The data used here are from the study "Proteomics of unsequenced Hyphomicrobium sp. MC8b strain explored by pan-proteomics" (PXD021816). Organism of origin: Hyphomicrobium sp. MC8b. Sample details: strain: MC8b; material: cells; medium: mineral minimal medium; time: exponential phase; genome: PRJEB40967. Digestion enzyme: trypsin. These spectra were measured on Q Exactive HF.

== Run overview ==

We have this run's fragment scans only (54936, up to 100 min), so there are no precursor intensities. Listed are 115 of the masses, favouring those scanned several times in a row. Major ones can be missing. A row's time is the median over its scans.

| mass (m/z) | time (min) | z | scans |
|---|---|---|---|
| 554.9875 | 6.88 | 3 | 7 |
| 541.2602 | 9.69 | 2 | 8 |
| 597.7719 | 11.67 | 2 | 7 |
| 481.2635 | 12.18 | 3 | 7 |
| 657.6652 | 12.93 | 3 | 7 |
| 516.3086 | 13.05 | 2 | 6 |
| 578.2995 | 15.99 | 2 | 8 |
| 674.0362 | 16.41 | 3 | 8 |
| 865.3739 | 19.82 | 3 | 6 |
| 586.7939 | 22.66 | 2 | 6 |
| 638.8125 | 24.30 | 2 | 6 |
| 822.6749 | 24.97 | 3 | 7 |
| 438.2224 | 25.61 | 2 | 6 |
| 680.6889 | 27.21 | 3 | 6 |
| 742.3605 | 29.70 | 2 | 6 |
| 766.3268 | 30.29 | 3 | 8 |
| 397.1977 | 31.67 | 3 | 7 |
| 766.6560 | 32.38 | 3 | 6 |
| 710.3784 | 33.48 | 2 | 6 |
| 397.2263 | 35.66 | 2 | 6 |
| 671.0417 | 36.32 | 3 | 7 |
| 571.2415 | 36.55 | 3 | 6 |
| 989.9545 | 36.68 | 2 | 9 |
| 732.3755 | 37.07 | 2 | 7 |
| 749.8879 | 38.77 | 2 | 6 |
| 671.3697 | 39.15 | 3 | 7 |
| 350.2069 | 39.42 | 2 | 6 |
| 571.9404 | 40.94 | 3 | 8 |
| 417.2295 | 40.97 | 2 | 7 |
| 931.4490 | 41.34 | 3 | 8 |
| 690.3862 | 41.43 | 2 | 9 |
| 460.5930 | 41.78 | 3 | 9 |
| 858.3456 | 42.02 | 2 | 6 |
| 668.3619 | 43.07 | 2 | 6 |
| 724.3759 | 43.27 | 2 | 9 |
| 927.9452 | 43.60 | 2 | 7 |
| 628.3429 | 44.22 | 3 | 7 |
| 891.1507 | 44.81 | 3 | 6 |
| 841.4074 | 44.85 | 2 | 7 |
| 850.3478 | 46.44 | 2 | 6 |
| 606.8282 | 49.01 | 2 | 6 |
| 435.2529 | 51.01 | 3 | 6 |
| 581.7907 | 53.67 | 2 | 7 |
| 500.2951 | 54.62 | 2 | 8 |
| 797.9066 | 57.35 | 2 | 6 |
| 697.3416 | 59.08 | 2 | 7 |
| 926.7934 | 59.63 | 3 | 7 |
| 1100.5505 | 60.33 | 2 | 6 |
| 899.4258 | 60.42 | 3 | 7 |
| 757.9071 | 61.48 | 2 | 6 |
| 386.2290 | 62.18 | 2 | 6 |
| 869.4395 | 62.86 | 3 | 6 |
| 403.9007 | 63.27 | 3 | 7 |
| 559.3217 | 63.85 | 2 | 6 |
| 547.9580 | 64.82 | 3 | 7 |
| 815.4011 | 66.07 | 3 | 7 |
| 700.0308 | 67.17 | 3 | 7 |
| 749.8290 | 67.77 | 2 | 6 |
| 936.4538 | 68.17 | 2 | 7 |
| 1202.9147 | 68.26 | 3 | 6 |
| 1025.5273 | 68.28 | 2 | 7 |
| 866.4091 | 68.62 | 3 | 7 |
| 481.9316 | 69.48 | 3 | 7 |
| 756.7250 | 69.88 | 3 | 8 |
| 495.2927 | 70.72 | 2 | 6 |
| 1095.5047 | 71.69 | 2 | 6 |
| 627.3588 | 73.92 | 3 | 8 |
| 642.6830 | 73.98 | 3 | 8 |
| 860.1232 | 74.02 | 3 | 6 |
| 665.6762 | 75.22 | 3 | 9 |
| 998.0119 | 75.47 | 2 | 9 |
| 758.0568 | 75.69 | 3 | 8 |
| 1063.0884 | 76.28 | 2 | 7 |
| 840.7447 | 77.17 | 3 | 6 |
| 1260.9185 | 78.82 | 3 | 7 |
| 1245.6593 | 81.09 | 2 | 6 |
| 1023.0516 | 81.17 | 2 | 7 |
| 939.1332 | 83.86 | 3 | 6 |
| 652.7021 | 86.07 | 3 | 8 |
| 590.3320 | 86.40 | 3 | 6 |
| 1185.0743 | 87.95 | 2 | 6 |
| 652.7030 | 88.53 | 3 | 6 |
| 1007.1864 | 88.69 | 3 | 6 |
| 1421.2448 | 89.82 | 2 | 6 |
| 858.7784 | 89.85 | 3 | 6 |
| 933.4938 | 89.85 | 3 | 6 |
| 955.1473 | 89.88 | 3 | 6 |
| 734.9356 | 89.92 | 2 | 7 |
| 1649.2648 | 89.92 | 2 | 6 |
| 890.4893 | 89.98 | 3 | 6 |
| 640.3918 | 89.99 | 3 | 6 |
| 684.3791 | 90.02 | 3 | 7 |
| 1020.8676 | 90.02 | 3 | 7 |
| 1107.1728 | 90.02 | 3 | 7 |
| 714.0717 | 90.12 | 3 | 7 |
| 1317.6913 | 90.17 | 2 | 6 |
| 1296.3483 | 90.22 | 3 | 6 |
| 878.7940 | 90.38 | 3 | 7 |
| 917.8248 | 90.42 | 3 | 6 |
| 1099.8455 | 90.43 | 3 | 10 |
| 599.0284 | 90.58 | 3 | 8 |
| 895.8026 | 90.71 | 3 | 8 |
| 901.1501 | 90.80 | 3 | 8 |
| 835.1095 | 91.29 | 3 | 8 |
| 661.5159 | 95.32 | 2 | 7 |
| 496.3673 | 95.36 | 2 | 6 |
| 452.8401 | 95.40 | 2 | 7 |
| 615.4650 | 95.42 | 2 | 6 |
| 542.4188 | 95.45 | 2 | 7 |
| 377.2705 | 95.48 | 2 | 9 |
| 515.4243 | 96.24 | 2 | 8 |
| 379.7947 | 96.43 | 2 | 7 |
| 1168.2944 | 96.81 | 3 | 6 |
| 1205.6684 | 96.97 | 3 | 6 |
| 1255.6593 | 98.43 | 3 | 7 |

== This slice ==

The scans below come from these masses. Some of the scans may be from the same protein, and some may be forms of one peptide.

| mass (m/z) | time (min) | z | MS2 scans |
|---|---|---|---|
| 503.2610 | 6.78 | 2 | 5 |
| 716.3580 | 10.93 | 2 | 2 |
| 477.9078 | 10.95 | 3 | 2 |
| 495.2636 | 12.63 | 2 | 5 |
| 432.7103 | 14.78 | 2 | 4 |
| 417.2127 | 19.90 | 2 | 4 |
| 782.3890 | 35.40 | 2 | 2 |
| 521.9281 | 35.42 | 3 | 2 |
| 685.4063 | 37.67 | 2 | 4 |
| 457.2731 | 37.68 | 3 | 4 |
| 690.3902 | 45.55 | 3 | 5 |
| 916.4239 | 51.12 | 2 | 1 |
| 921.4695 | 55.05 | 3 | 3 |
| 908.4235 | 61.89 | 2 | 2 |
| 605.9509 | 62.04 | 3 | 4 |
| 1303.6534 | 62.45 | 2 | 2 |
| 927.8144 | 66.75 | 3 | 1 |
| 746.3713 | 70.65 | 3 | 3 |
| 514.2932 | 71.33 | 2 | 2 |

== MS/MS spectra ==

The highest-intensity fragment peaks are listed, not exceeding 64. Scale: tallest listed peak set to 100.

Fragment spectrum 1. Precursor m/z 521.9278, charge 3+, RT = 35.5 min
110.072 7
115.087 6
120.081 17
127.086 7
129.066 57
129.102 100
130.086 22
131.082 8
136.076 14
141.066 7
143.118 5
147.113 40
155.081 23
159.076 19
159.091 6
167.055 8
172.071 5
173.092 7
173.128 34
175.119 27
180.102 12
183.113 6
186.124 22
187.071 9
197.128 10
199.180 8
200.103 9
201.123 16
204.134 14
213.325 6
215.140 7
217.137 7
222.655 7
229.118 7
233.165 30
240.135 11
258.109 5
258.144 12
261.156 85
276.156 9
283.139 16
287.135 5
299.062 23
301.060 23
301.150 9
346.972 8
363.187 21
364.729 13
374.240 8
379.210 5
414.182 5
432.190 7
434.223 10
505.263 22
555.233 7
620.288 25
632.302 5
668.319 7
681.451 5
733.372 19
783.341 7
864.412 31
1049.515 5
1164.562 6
Fragment annotation: y1 +K (147.113) | y2 +E (276.156) | y3 +S (363.187) | y4 +A (434.223) | y5 +A (505.263) | y6 +D (620.288) | y7 +I (733.372) | y8 +M (864.412) | y11 +DGK (1164.562) | b2 +GA (129.066) | b3 +A (200.103) | b4 +S (287.135) | y1-H2O (129.102) | y1-NH3 (130.086) | y2-H2O (258.144) | y3-H2O²⁺ (173.092) | int. DAA (258.109) | int. DGK (301.150) | int. DGKM (432.190)
Best hit: GAASLDGKMIDAASEK
Confidence: 0.99
Source protein: Beta-methylmalyl-CoA/L-malyl-CoA lyase (SAMN04488557_3113, A0A1I7NRV7, Hyphomicrobium facile)

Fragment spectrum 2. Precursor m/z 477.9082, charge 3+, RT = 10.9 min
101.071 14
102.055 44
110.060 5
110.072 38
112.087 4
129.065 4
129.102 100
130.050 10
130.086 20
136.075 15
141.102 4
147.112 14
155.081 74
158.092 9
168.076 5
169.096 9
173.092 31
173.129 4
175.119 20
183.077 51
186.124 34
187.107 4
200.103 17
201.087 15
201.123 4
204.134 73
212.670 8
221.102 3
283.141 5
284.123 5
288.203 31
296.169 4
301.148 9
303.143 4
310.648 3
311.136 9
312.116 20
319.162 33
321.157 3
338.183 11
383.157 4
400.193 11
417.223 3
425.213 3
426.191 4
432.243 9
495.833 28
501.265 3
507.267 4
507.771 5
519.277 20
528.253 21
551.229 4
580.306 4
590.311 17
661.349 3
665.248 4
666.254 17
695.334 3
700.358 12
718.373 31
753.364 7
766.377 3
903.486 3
Fragment annotation: y1 +K (147.112) | y2 +G (204.134) | y3 +D (319.162) | y4 +L (432.243) | y5 +S (519.277) | y6 +A (590.311) | y7 +A (661.349) | y8 +G (718.373) | y10 +GK (903.486) | b2 +EA (201.087) | y1-H2O (129.102) | y1-NH3 (130.086) | y2-H2O (186.124) | y2-NH3 (187.107) | y3-H2O (301.148) | y5-H2O (501.265) | y8-H2O (700.358) | y11-H2O²⁺ (507.267) | y11-NH3²⁺ (507.771) | b2-H2O (183.077) | b3-H2O (312.116) | b4-H2O (383.157) | a1 (102.055) | a2 (173.092) | int. GA (129.065) | int. SL-CO (173.129) | int. AQ (200.103) | int. SL (201.123) | imm Q (101.071)
Best hit: EAEAQGKGAASLDGK
Confidence: 0.99
Source protein: Beta-methylmalyl-CoA/L-malyl-CoA lyase (SAMN04488557_3113, A0A1I7NRV7, Hyphomicrobium facile)

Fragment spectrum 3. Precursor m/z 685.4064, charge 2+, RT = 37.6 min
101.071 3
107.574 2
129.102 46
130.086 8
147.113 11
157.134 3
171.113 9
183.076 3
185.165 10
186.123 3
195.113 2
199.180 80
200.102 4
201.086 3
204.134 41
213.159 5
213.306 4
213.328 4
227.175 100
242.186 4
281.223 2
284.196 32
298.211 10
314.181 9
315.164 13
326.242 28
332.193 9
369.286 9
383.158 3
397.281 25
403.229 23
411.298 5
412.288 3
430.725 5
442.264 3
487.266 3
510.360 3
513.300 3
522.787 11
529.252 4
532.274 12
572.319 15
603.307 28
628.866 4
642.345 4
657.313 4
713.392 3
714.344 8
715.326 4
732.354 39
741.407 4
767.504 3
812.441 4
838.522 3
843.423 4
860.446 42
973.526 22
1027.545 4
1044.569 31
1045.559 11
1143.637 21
Fragment annotation: y1 +K (147.113) | y2 +G (204.134) | y3 +Q (332.193) | y4 +A (403.229) | y5 +E (532.274) | y6 +A (603.307) | y7 +E (732.354) | y8 +K (860.446) | y8²⁺ (430.725) | y9 +L (973.526) | y9²⁺ (487.266) | y10 +A (1044.569) | y10²⁺ (522.787) | y11 +V (1143.637) | y11²⁺ (572.319) | y12²⁺ +L (628.866) | b2 +IL (227.175) | b3 +V (326.242) | b4 +A (397.281) | b5 +L (510.360) | b7 +KE (767.504) | y1-H2O (129.102) | y1-NH3 (130.086) | y2-H2O (186.123) | y3-H2O (314.181) | y3-NH3 (315.164) | y7-H2O (714.344) | y7-NH3 (715.326) | y8-NH3 (843.423) | y10-NH3 (1027.545) | a2 (199.180) | a4 (369.286) | int. VA (171.113) | int. EA-H2O (183.076) | int. LV-CO (185.165) | int. AQ (200.102) | int. EA (201.086) | int. LV (213.159) | int. LK (242.186) | int. LVA (284.196) | int. VALK (412.288) | int. ALKE (442.264) | imm Q (101.071)
Best hit: ILVALKEAEAQGK
Confidence: 0.99
Source protein: Beta-methylmalyl-CoA/L-malyl-CoA lyase (SAMN04488557_3113, A0A1I7NRV7, Hyphomicrobium facile)

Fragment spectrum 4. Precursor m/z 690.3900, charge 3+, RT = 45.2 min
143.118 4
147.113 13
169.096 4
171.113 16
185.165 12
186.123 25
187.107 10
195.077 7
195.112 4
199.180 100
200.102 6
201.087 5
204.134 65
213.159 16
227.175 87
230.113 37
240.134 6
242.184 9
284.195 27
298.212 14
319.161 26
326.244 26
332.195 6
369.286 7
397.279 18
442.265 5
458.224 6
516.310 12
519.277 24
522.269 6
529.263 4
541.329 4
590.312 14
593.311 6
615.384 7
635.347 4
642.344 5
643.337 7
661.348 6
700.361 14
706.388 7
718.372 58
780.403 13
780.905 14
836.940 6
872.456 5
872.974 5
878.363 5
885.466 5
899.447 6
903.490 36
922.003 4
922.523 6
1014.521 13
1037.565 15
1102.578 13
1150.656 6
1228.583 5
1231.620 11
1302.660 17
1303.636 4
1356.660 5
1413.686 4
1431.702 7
Relative to scan 2, this peptide measures about 637.45 Da heavier. Recurring here: that scan's y1, y2, y3, y5, y6, y7, y8 and y10.
Fragment annotation: y1 +K (147.113) | y2 +G (204.134) | y3 +D (319.161) | y5 +SL (519.277) | y6 +A (590.312) | y7 +A (661.348) | y8 +G (718.372) | y10 +GK (903.490) | y12 +AQ (1102.578) | y13 +E (1231.620) | y14 +A (1302.660) | y15 +E (1431.702) | y16²⁺ +K (780.403) | y17²⁺ +L (836.940) | y18²⁺ +A (872.456) | y19²⁺ +V (922.003) | b2 +IL (227.175) | b3 +V (326.244) | b4 +A (397.279) | y2-H2O (186.123) | y2-NH3 (187.107) | y7-H2O (643.337) | y8-H2O (700.361) | y11-NH3 (1014.521) | y15-H2O (1413.686) | a2 (199.180) | a4 (369.286) | int. VA-CO (143.118) | int. VA (171.113) | int. LV-CO (185.165) | int. AQ (200.102) | int. EA (201.087) | int. LV (213.159) | int. AAS (230.113) | int. LK (242.184) | int. LVA (284.195) | int. ALKE (442.265) | int. KEAE (458.224) | y16²⁺ 13C (780.905)
Best hit: ILVALKEAEAQGKGAASLDGK
Confidence: 0.99
Source protein: Beta-methylmalyl-CoA/L-malyl-CoA lyase (SAMN04488557_3113, A0A1I7NRV7, Hyphomicrobium facile)

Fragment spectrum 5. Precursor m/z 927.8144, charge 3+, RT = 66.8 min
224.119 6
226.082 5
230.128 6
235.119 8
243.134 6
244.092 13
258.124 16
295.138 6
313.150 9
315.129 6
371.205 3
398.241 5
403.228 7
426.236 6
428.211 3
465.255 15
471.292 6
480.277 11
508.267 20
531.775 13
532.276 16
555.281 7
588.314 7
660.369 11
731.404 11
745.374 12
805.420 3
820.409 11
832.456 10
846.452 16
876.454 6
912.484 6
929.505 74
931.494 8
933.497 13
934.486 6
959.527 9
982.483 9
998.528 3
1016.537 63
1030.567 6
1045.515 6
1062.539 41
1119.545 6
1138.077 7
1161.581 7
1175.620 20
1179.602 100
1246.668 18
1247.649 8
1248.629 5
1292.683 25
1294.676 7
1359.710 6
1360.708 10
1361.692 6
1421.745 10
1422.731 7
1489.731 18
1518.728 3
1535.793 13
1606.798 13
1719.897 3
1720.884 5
Fragment annotation: none made
Best hit: not identified

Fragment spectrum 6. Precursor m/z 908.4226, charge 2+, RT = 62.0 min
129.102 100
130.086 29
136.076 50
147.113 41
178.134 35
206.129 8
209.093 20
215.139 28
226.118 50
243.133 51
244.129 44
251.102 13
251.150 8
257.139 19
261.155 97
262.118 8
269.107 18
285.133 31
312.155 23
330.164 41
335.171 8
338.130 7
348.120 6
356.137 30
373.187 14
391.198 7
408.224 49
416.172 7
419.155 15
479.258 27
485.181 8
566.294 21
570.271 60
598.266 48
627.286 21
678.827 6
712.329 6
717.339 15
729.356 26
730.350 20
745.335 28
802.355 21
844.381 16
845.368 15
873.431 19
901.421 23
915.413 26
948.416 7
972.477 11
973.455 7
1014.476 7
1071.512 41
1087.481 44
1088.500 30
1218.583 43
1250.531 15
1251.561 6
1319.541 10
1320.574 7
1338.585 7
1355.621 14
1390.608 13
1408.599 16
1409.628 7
Fragment annotation: y1 +K (147.113) | y2 +N (261.155) | y3 +F (408.224) | y4 +A (479.258) | y5 +S (566.294) | y6 +Y (729.356) | y7 +D (844.381) | y8 +A (915.413) | y9 +V (1014.476) | y10 +G (1071.512) | y11 +F (1218.583) | y12 +H (1355.621) | b2 +LE (243.133) | b3 +S (330.164) | b5 +MH (598.266) | b6 +F (745.335) | b7 +G (802.355) | b8 +V (901.421) | b9 +A (972.477) | b10 +D (1087.481) | b11 +Y (1250.531) | b13 +SA (1408.599) | y1-H2O (129.102) | y1-NH3 (130.086) | y2-NH3 (244.129) | y3-NH3 (391.198) | y6-NH3 (712.329) | y12-NH3 (1338.585) | b3-H2O (312.155) | b13-H2O (1390.608) | a2 (215.139) | a5 (570.271) | a6 (717.339) | a8 (873.431) | int. YS (251.102) | int. HF-CO (257.139) | int. FN (262.118) | int. MH (269.107) | int. HF (285.133) | int. SMH-H2O (338.130) | int. ESM (348.120) | int. SMH (356.137) | int. MHF (416.172) | int. ESMH (485.181) | imm Y (136.076)
Best hit: LESMHFGVADYSAFNK
Confidence: 0.99
Source protein: Beta-methylmalyl-CoA/L-malyl-CoA lyase (SAMN04488557_3113, A0A1I7NRV7, Hyphomicrobium facile)

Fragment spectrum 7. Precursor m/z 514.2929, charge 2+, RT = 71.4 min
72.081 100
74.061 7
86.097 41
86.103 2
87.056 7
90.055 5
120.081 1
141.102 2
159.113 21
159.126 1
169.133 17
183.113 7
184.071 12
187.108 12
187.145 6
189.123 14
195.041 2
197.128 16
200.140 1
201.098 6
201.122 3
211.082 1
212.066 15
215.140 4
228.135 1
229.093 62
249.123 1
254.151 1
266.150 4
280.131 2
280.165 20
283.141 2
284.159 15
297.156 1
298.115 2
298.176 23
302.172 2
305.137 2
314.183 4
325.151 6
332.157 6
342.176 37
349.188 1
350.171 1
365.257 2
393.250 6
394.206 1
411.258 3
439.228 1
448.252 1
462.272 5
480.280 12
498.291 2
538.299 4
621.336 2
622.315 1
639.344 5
Fragment annotation: y1 +A (90.055) | y2 +V (189.123) | b2 +NN (229.093) | b3 +I (342.176) | b4 +P (439.228) | b5 +V (538.299) | b6 +T (639.344) | b2-H2O (211.082) | b2-NH3 (212.066) | b3-NH3 (325.151) | b6-H2O (621.336) | b6-NH3 (622.315) | a1 (87.056) | a2 (201.098) | a3 (314.183) | int. SV-CO (159.113) | int. PV-CO (169.133) | int. VT-H2O (183.113) | int. SV (187.108) | int. TL-CO (187.145) | int. PV (197.128) | int. NI-CO (200.140) | int. VT (201.122) | int. TL (215.140) | int. NI (228.135) | int. PVT-H2O (280.165) | int. TLS-H2O (284.159) | int. PVT (298.176) | int. TLS (302.172) | int. IPVT (411.258) | int. PVTLS (498.291) | imm V (72.081) | imm T (74.061) | imm L/I (86.097)
Best hit: NNIPVTLSVA
Confidence: 0.99
Source protein: Peroxiredoxin, Ohr subfamily (SAMN04488557_3407, A0A1I7NTG5, Hyphomicrobium facile)

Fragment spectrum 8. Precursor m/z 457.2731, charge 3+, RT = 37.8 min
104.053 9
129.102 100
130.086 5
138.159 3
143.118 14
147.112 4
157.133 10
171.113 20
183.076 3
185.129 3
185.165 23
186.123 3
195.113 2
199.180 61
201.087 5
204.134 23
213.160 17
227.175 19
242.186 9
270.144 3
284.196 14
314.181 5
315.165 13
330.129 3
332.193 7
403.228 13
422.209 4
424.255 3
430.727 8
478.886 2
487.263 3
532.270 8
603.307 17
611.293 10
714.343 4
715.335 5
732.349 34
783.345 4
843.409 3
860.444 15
The same neutral mass as scan 3, in a different charge state and at about the same time. The peaks in common include scan 3's y3, y4, y5, y6, y7, y8, y8²⁺ and y9²⁺.
Fragment annotation: y1 +K (147.112) | y2 +G (204.134) | y3 +Q (332.193) | y4 +A (403.228) | y5 +E (532.270) | y6 +A (603.307) | y7 +E (732.349) | y8 +K (860.444) | y8²⁺ (430.727) | y9²⁺ +L (487.263) | b2 +IL (227.175) | y1-H2O (129.102) | y1-NH3 (130.086) | y2-H2O (186.123) | y3-H2O (314.181) | y3-NH3 (315.165) | y7-H2O (714.343) | y8-NH3²⁺ (422.209) | a2 (199.180) | int. VA-CO (143.118) | int. AL-CO (157.133) | int. VA (171.113) | int. EA-H2O (183.076) | int. AL (185.129) | int. LV-CO (185.165) | int. EA (201.087) | int. LV (213.160) | int. LK (242.186) | int. LVA (284.196) | int. EAE (330.129)
Best hit: ILVALKEAEAQGK
Confidence: 0.99
Source protein: Beta-methylmalyl-CoA/L-malyl-CoA lyase (SAMN04488557_3113, A0A1I7NRV7, Hyphomicrobium facile)

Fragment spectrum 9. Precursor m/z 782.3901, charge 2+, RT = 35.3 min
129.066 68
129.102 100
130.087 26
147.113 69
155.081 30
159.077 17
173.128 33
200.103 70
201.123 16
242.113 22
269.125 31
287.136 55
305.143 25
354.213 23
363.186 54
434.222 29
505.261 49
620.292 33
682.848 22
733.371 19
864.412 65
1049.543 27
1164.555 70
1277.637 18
Same neutral mass as scan 1, in a different charge state and at about the same time. The peaks in common include that scan's y1, y3, y4, y5, y6, y7, y8 and y11.
Fragment annotation: y1 +K (147.113) | y3 +SE (363.186) | y4 +A (434.222) | y5 +A (505.261) | y6 +D (620.292) | y7 +I (733.371) | y8 +M (864.412) | y11 +DGK (1164.555) | y12 +L (1277.637) | b2 +GA (129.066) | b3 +A (200.103) | b4 +S (287.136) | y1-H2O (129.102) | y1-NH3 (130.087) | b4-H2O (269.125) | int. AS (159.077) | int. SL-CO (173.128) | int. SL (201.123)
Best hit: GAASLDGKMIDAASEK
Confidence: 0.99
Source protein: Beta-methylmalyl-CoA/L-malyl-CoA lyase (SAMN04488557_3113, A0A1I7NRV7, Hyphomicrobium facile)

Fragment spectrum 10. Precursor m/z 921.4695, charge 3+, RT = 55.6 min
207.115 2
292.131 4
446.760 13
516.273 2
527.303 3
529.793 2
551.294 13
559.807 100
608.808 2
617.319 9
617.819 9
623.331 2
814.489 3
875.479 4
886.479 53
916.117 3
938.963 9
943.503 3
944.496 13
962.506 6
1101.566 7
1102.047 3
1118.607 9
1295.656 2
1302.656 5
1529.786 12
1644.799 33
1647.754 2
Fragment annotation: none made
Best hit: not identified

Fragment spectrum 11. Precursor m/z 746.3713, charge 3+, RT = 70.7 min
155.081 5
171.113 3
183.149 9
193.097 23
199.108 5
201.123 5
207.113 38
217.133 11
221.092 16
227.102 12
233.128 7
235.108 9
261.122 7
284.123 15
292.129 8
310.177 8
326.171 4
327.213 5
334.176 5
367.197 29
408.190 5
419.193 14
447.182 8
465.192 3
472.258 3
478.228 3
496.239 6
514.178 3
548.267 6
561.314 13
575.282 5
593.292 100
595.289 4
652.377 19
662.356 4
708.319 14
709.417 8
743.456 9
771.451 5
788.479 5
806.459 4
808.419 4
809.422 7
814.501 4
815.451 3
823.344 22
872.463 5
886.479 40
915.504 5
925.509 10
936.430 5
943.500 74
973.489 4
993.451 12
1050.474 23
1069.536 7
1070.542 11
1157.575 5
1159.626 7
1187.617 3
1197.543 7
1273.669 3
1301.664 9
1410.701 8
Fragment annotation: none made
Best hit: unassigned

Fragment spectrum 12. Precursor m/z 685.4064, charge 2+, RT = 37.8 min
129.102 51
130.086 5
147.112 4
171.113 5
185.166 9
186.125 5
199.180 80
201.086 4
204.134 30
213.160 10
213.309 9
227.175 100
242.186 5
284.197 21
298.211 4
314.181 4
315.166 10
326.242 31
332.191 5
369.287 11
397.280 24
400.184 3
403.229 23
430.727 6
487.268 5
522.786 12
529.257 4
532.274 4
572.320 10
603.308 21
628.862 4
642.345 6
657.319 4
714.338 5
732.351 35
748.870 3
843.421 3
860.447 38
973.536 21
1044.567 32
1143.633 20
The same precursor as scan 3 and at about the same time. Shared peaks include scan 3's y8²⁺, y9, y9²⁺, y10, y10²⁺, y11, y11²⁺ and y12²⁺.
Fragment annotation: y1 +K (147.112) | y2 +G (204.134) | y3 +Q (332.191) | y4 +A (403.229) | y5 +E (532.274) | y6 +A (603.308) | y7 +E (732.351) | y8 +K (860.447) | y8²⁺ (430.727) | y9 +L (973.536) | y9²⁺ (487.268) | y10 +A (1044.567) | y10²⁺ (522.786) | y11 +V (1143.633) | y11²⁺ (572.320) | y12²⁺ +L (628.862) | b2 +IL (227.175) | b3 +V (326.242) | b4 +A (397.280) | y1-H2O (129.102) | y1-NH3 (130.086) | y2-H2O (186.125) | y3-H2O (314.181) | y3-NH3 (315.166) | y7-H2O (714.338) | y8-NH3 (843.421) | a2 (199.180) | a4 (369.287) | int. VA (171.113) | int. LV-CO (185.166) | int. EA (201.086) | int. LV (213.160) | int. LK (242.186) | int. LVA (284.197) | int. AEAQ (400.184)
Best hit: ILVALKEAEAQGK
Confidence: 0.99
Source protein: Beta-methylmalyl-CoA/L-malyl-CoA lyase (SAMN04488557_3113, A0A1I7NRV7, Hyphomicrobium facile)

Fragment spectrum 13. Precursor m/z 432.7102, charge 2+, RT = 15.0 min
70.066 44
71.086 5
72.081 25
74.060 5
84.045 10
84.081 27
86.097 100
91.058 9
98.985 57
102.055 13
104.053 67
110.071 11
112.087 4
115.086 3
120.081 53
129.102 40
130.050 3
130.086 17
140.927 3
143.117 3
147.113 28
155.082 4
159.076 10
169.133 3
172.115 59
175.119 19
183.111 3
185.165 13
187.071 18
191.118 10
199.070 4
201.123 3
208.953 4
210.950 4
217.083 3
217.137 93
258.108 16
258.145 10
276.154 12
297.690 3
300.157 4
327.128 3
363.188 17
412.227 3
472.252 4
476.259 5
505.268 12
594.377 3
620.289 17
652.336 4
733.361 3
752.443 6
Against scan 1, the neutral mass is about 699.36 Da lighter. Shared peaks include that scan's y1, y2, y3, y5, y6 and y7.
Fragment annotation: y1 +K (147.113) | y2 +E (276.154) | y3 +S (363.188) | y5 +AA (505.268) | y6 +D (620.289) | y7 +I (733.361) | y1-H2O (129.102) | y1-NH3 (130.086) | y2-H2O (258.145) | a2 (217.137) | int. AS (159.076) | int. DA (187.071) | int. SE-H2O (199.070) | int. SE (217.083) | int. DAA (258.108) | int. IDA (300.157) | imm E-H2O (84.045) | imm K-NH3 (84.081) | imm L/I (86.097) | imm E (102.055) | imm M (104.053)
Best hit: MIDAASEK
Confidence: 0.99
Source protein: Beta-methylmalyl-CoA/L-malyl-CoA lyase (SAMN04488557_3113, A0A1I7NRV7, Hyphomicrobium facile)

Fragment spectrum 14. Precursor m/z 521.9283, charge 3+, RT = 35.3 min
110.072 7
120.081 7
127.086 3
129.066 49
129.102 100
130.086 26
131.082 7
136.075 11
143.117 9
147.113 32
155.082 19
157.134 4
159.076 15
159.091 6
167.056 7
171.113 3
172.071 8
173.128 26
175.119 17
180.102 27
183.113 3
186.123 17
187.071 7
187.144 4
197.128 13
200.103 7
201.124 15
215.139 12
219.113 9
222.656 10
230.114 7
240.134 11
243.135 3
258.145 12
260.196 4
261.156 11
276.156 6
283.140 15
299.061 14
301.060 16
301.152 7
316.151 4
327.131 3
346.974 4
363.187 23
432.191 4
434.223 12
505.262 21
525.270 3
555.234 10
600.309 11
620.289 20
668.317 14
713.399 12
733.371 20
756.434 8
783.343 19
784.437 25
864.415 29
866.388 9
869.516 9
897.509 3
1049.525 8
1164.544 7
The same precursor as scan 1 and at about the same time. The peaks in common include scan 1's y2, y3, y4, y5, y6, y7, y8 and y11.
Fragment annotation: y1 +K (147.113) | y2 +E (276.156) | y3 +S (363.187) | y4 +A (434.223) | y5 +A (505.262) | y6 +D (620.289) | y7 +I (733.371) | y8 +M (864.415) | y10 +GK (1049.525) | y10²⁺ (525.270) | y11 +D (1164.544) | b2 +GA (129.066) | b3 +A (200.103) | y1-H2O (129.102) | y1-NH3 (130.086) | y2-H2O (258.145) | int. AAS (230.114) | int. DGK (301.152) | int. SLD (316.151) | int. DGKM (432.191)
Best hit: GAASLDGKMIDAASEK
Confidence: 0.99
Source protein: Beta-methylmalyl-CoA/L-malyl-CoA lyase (SAMN04488557_3113, A0A1I7NRV7, Hyphomicrobium facile)

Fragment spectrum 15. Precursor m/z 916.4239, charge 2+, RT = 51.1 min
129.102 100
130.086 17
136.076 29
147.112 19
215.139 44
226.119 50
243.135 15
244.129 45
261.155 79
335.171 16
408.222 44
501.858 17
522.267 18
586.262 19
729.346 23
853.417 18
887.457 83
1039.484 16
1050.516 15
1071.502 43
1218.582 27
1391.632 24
Against scan 6, this peptide measures about 16.00 Da heavier. Shared peaks include scan 6's b2, y1, y2, y3, y6, y10 and y11.
Fragment annotation: y1 +K (147.112) | y2 +N (261.155) | y3 +F (408.222) | y6 +YSA (729.346) | y10 (1071.502) | y11 +F (1218.582) | b2 +LE (243.135) | y1-H2O (129.102) | y1-NH3 (130.086) | y2-NH3 (244.129) | b8-CH4SO (853.417) | b10-CH4SO (1039.484) | a2 (215.139) | imm Y (136.076)
Best hit: LESM(ox)HFGVADYSAFNK
Confidence: 0.90
Source protein: Beta-methylmalyl-CoA/L-malyl-CoA lyase (SAMN04488557_3113, A0A1I7NRV7, Hyphomicrobium facile)

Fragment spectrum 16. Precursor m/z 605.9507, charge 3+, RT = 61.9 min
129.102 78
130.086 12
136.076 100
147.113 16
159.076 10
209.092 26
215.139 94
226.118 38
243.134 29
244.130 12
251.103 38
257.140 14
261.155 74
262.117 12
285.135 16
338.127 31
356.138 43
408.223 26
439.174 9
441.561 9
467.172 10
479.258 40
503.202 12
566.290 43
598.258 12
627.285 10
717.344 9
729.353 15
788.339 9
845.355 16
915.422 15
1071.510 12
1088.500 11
The same neutral mass as scan 6, in a different charge state and at about the same time. Recurring here: scan 6's y1, y2, y3, y4, y5, y6, y8 and y10.
Fragment annotation: y1 +K (147.113) | y2 +N (261.155) | y3 +F (408.223) | y4 +A (479.258) | y5 +S (566.290) | y6 +Y (729.353) | y8 +AD (915.422) | y10 +GV (1071.510) | b2 +LE (243.134) | b5 +SMH (598.258) | y1-H2O (129.102) | y1-NH3 (130.086) | y2-NH3 (244.130) | a2 (215.139) | int. SA (159.076) | int. YS (251.103) | int. HF-CO (257.140) | int. FN (262.117) | int. HF (285.135) | int. SMH-H2O (338.127) | int. SMH (356.138) | imm Y (136.076)
Best hit: LESMHFGVADYSAFNK
Confidence: 0.99
Source protein: Beta-methylmalyl-CoA/L-malyl-CoA lyase (SAMN04488557_3113, A0A1I7NRV7, Hyphomicrobium facile)

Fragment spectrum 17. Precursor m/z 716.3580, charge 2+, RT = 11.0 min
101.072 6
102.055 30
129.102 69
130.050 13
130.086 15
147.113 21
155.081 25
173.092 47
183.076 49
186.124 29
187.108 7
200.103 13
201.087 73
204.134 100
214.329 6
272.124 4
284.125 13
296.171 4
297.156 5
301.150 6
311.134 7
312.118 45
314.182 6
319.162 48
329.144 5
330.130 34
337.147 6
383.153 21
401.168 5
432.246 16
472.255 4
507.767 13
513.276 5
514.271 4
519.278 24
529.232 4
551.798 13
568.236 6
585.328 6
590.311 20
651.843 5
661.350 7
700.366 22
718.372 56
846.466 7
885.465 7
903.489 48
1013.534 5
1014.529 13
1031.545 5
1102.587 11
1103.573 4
The same neutral mass as scan 2, at another charge and at about the same time. Recurring here: scan 2's y2, y3, y4, y5, y6, y7, y8 and y10.
Fragment annotation: y1 +K (147.113) | y2 +G (204.134) | y3 +D (319.162) | y4 +L (432.246) | y5 +S (519.278) | y6 +A (590.311) | y7 +A (661.350) | y8 +G (718.372) | y9 +K (846.466) | y10 +G (903.489) | y11 +Q (1031.545) | y12 +A (1102.587) | y12²⁺ (551.798) | y14²⁺ +AE (651.843) | b2 +EA (201.087) | b3 +E (330.130) | b4 +A (401.168) | b5 +Q (529.232) | y1-H2O (129.102) | y1-NH3 (130.086) | y2-H2O (186.124) | y2-NH3 (187.108) | y3-H2O (301.150) | y8-H2O (700.366) | y11-H2O (1013.534) | y11-NH3 (1014.529) | y11-NH3²⁺ (507.767) | b2-H2O (183.076) | b3-H2O (312.118) | b4-H2O (383.153) | b6-H2O (568.236) | a1 (102.055) | a2 (173.092) | int. AQ (200.103) | int. AEA (272.124) | int. EAQ-H2O (311.134) | int. QGK (314.182) | int. EAQ (329.144) | imm Q (101.072)
Best hit: EAEAQGKGAASLDGK
Confidence: 0.99
Source protein: Beta-methylmalyl-CoA/L-malyl-CoA lyase (SAMN04488557_3113, A0A1I7NRV7, Hyphomicrobium facile)

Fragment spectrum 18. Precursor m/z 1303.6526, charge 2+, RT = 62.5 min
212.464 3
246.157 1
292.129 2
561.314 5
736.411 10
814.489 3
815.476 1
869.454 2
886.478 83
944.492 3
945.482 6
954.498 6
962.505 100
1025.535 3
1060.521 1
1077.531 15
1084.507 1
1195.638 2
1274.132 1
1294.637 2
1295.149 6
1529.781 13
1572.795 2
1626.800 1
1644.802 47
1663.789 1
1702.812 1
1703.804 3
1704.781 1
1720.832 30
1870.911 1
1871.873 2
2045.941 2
Fragment annotation: none made
Best hit: unknown

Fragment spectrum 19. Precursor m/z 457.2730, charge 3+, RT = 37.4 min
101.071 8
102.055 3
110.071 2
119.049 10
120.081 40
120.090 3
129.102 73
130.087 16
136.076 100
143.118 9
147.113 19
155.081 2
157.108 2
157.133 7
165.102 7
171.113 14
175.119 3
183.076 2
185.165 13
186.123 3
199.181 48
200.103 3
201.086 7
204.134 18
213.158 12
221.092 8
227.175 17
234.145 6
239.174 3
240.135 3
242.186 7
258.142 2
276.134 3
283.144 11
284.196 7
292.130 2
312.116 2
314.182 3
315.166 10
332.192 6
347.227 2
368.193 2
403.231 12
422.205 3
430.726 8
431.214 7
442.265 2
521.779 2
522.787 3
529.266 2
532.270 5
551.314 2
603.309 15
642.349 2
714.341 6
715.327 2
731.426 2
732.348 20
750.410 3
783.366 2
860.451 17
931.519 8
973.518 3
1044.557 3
The same precursor as scan 8 and at about the same time. The peaks in common include that scan's y2, y3, y4, y5, y6, y7, y8 and y8²⁺.
Fragment annotation: y1 +K (147.113) | y2 +G (204.134) | y3 +Q (332.192) | y4 +A (403.231) | y5 +E (532.270) | y6 +A (603.309) | y7 +E (732.348) | y8 +K (860.451) | y8²⁺ (430.726) | y9 +L (973.518) | y10 +A (1044.557) | y10²⁺ (522.787) | b2 +IL (227.175) | y1-H2O (129.102) | y1-NH3 (130.087) | y2-H2O (186.123) | y3-H2O (314.182) | y3-NH3 (315.166) | y7-H2O (714.341) | y7-NH3 (715.327) | a2 (199.181) | int. LVA (284.196) | int. ALKE (442.265) | imm Q (101.071) | imm E (102.055)
Best hit: ILVALKEAEAQGK
Confidence: 0.99
Source protein: Beta-methylmalyl-CoA/L-malyl-CoA lyase (SAMN04488557_3113, A0A1I7NRV7, Hyphomicrobium facile)

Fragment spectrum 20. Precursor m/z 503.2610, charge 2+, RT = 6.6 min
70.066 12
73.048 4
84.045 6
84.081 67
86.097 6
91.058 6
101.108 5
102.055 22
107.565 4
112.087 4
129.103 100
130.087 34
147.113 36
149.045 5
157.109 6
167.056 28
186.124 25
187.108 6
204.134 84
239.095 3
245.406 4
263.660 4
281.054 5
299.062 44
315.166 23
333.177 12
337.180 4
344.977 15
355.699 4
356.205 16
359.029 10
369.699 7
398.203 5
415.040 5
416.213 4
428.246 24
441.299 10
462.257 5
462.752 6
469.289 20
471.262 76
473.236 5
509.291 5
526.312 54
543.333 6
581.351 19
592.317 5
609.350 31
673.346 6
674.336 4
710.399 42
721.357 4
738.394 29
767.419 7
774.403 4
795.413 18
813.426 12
Fragment annotation: y1 +K (147.113) | y2 +G (204.134) | y3 +E (333.177) | y7 (721.357) | b4 (356.205) | b5 +L (469.289) | b6 +G (526.312) | b6²⁺ (263.660) | b7 +M(ox) (673.346) | b7²⁺ (337.180) | y1-H2O (129.103) | y1-NH3 (130.087) | y2-H2O (186.124) | y2-NH3 (187.108) | y3-H2O (315.166) | y4-CH4SO (416.213) | y5-CH4SO (473.236) | b7-CH4SO (609.350) | b8-CH4SO (738.394) | b9-CH4SO (795.413) | parent-CH4SO²⁺ (471.262) | imm E-H2O (84.045) | imm K-NH3 (84.081) | imm L/I (86.097) | imm K (101.108) | imm E (102.055) | imm R-NH3 (112.087)
Best hit: RGAALGM(ox)EGK
Confidence: 0.99
Source protein: Beta-methylmalyl-CoA/L-malyl-CoA lyase (SAMN04488557_3113, A0A1I7NRV7, Hyphomicrobium facile)

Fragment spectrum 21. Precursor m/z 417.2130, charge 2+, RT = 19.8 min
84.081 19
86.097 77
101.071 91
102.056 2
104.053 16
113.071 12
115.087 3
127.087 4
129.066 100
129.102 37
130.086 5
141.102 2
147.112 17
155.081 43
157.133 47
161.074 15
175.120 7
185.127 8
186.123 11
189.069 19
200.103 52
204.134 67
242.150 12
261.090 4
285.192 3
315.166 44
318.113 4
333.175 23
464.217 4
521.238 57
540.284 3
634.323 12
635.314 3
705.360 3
Against scan 20, the neutral mass is about 172.10 Da lighter. Recurring here: scan 20's y1, y2 and y3.
Fragment annotation: y1 +K (147.112) | y2 +G (204.134) | y3 +E (333.175) | y4 +M (464.217) | y5 +G (521.238) | y6 +L (634.323) | y7 +A (705.360) | b2 +GA (129.066) | b3 +A (200.103) | y1-H2O (129.102) | y1-NH3 (130.086) | y2-H2O (186.123) | y3-H2O (315.166) | a2 (101.071) | int. AL-CO (157.133) | int. GM-CO (161.074) | int. AL (185.127) | int. GM (189.069) | int. ALG (242.150) | int. ME (261.090) | int. GME (318.113) | imm K-NH3 (84.081) | imm L/I (86.097) | imm E (102.056) | imm M (104.053)
Best hit: GAALGMEGK
Confidence: 0.99
Source protein: Beta-methylmalyl-CoA/L-malyl-CoA lyase (SAMN04488557_3113, A0A1I7NRV7, Hyphomicrobium facile)

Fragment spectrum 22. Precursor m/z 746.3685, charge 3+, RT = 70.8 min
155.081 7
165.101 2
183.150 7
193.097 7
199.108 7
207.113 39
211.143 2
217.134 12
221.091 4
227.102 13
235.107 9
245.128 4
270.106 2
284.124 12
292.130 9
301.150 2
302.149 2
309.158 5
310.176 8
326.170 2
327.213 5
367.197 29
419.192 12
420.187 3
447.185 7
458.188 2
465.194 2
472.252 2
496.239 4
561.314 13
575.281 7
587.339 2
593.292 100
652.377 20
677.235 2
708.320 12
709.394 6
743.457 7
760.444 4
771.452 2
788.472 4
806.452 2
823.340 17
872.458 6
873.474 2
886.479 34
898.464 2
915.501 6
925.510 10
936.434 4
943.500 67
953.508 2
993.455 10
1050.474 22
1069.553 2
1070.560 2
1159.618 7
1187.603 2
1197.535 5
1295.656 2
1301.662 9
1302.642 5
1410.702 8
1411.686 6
Fragment annotation: none made
Best hit: unknown

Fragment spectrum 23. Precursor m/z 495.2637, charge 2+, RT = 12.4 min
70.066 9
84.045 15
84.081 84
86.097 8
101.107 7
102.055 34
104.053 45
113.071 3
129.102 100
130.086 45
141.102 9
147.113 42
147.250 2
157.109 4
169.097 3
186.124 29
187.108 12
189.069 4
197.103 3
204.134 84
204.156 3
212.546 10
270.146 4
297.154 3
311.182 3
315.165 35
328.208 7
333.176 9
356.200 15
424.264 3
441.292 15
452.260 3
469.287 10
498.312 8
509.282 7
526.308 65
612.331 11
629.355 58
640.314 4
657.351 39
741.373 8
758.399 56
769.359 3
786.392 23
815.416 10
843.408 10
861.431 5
Against scan 20, the neutral mass is about 15.99 Da lighter. Shared peaks include that scan's b4, b5, b6, y1, y2 and y3. Shifted by that mass: scan 20's b7 to 657.351.
Fragment annotation: y1 +K (147.113) | y2 +G (204.134) | y3 +E (333.176) | b4 (356.200) | b5 +L (469.287) | b6 +G (526.308) | b7 +M (657.351) | b8 +E (786.392) | b9 +G (843.408) | y1-H2O (129.102) | y1-NH3 (130.086) | y2-H2O (186.124) | y2-NH3 (187.108) | y3-H2O (315.165) | b2-NH3 (197.103) | b5-NH3 (452.260) | b6-NH3 (509.282) | b8-NH3 (769.359) | a4 (328.208) | a5 (441.292) | a6 (498.312) | a7 (629.355) | a8 (758.399) | a9 (815.416) | int. GM (189.069) | imm E-H2O (84.045) | imm K-NH3 (84.081) | imm L/I (86.097) | imm K (101.107) | imm E (102.055) | imm M (104.053)
Best hit: RGAALGMEGK
Confidence: 0.99
Source protein: Beta-methylmalyl-CoA/L-malyl-CoA lyase (SAMN04488557_3113, A0A1I7NRV7, Hyphomicrobium facile)

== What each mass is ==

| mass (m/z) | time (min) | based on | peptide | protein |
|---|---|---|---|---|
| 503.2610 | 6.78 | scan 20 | RGAALGM(ox)EGK | Beta-methylmalyl-CoA/L-malyl-CoA lyase (A0A1I7NRV7) |
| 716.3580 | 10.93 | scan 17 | EAEAQGKGAASLDGK | Beta-methylmalyl-CoA/L-malyl-CoA lyase (A0A1I7NRV7) |
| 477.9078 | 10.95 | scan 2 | EAEAQGKGAASLDGK | Beta-methylmalyl-CoA/L-malyl-CoA lyase (A0A1I7NRV7) |
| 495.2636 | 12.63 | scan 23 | RGAALGMEGK | Beta-methylmalyl-CoA/L-malyl-CoA lyase (A0A1I7NRV7) |
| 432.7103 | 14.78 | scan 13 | MIDAASEK | Beta-methylmalyl-CoA/L-malyl-CoA lyase (A0A1I7NRV7) |
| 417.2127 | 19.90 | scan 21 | GAALGMEGK | Beta-methylmalyl-CoA/L-malyl-CoA lyase (A0A1I7NRV7) |
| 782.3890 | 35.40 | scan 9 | GAASLDGKMIDAASEK | Beta-methylmalyl-CoA/L-malyl-CoA lyase (A0A1I7NRV7) |
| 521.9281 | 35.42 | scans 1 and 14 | GAASLDGKMIDAASEK | Beta-methylmalyl-CoA/L-malyl-CoA lyase (A0A1I7NRV7) |
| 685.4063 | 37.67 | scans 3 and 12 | ILVALKEAEAQGK | Beta-methylmalyl-CoA/L-malyl-CoA lyase (A0A1I7NRV7) |
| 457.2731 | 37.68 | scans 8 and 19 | ILVALKEAEAQGK | Beta-methylmalyl-CoA/L-malyl-CoA lyase (A0A1I7NRV7) |
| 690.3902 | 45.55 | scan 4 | ILVALKEAEAQGKGAASLDGK | Beta-methylmalyl-CoA/L-malyl-CoA lyase (A0A1I7NRV7) |
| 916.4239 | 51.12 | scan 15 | LESM(ox)HFGVADYSAFNK | Beta-methylmalyl-CoA/L-malyl-CoA lyase (A0A1I7NRV7) |
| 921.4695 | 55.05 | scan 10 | not assigned | - |
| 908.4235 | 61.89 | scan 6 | LESMHFGVADYSAFNK | Beta-methylmalyl-CoA/L-malyl-CoA lyase (A0A1I7NRV7) |
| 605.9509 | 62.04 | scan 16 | LESMHFGVADYSAFNK | Beta-methylmalyl-CoA/L-malyl-CoA lyase (A0A1I7NRV7) |
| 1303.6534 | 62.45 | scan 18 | not assigned | - |
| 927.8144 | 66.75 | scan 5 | not assigned | - |
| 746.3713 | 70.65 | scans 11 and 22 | not assigned | - |
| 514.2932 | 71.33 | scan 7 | NNIPVTLSVA | Peroxiredoxin, Ohr subfamily (A0A1I7NTG5) |

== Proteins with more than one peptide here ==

- Scans 1, 2, 3, 4, 6, 8, 9, 12, 13, 14, 15, 16, 17, 19, 20, 21 and 23: 8 peptides of Beta-methylmalyl-CoA/L-malyl-CoA lyase (SAMN04488557_3113, A0A1I7NRV7, Hyphomicrobium facile). These scans cover residues 161-176, 232-241 and 269-297 of its 318 residues.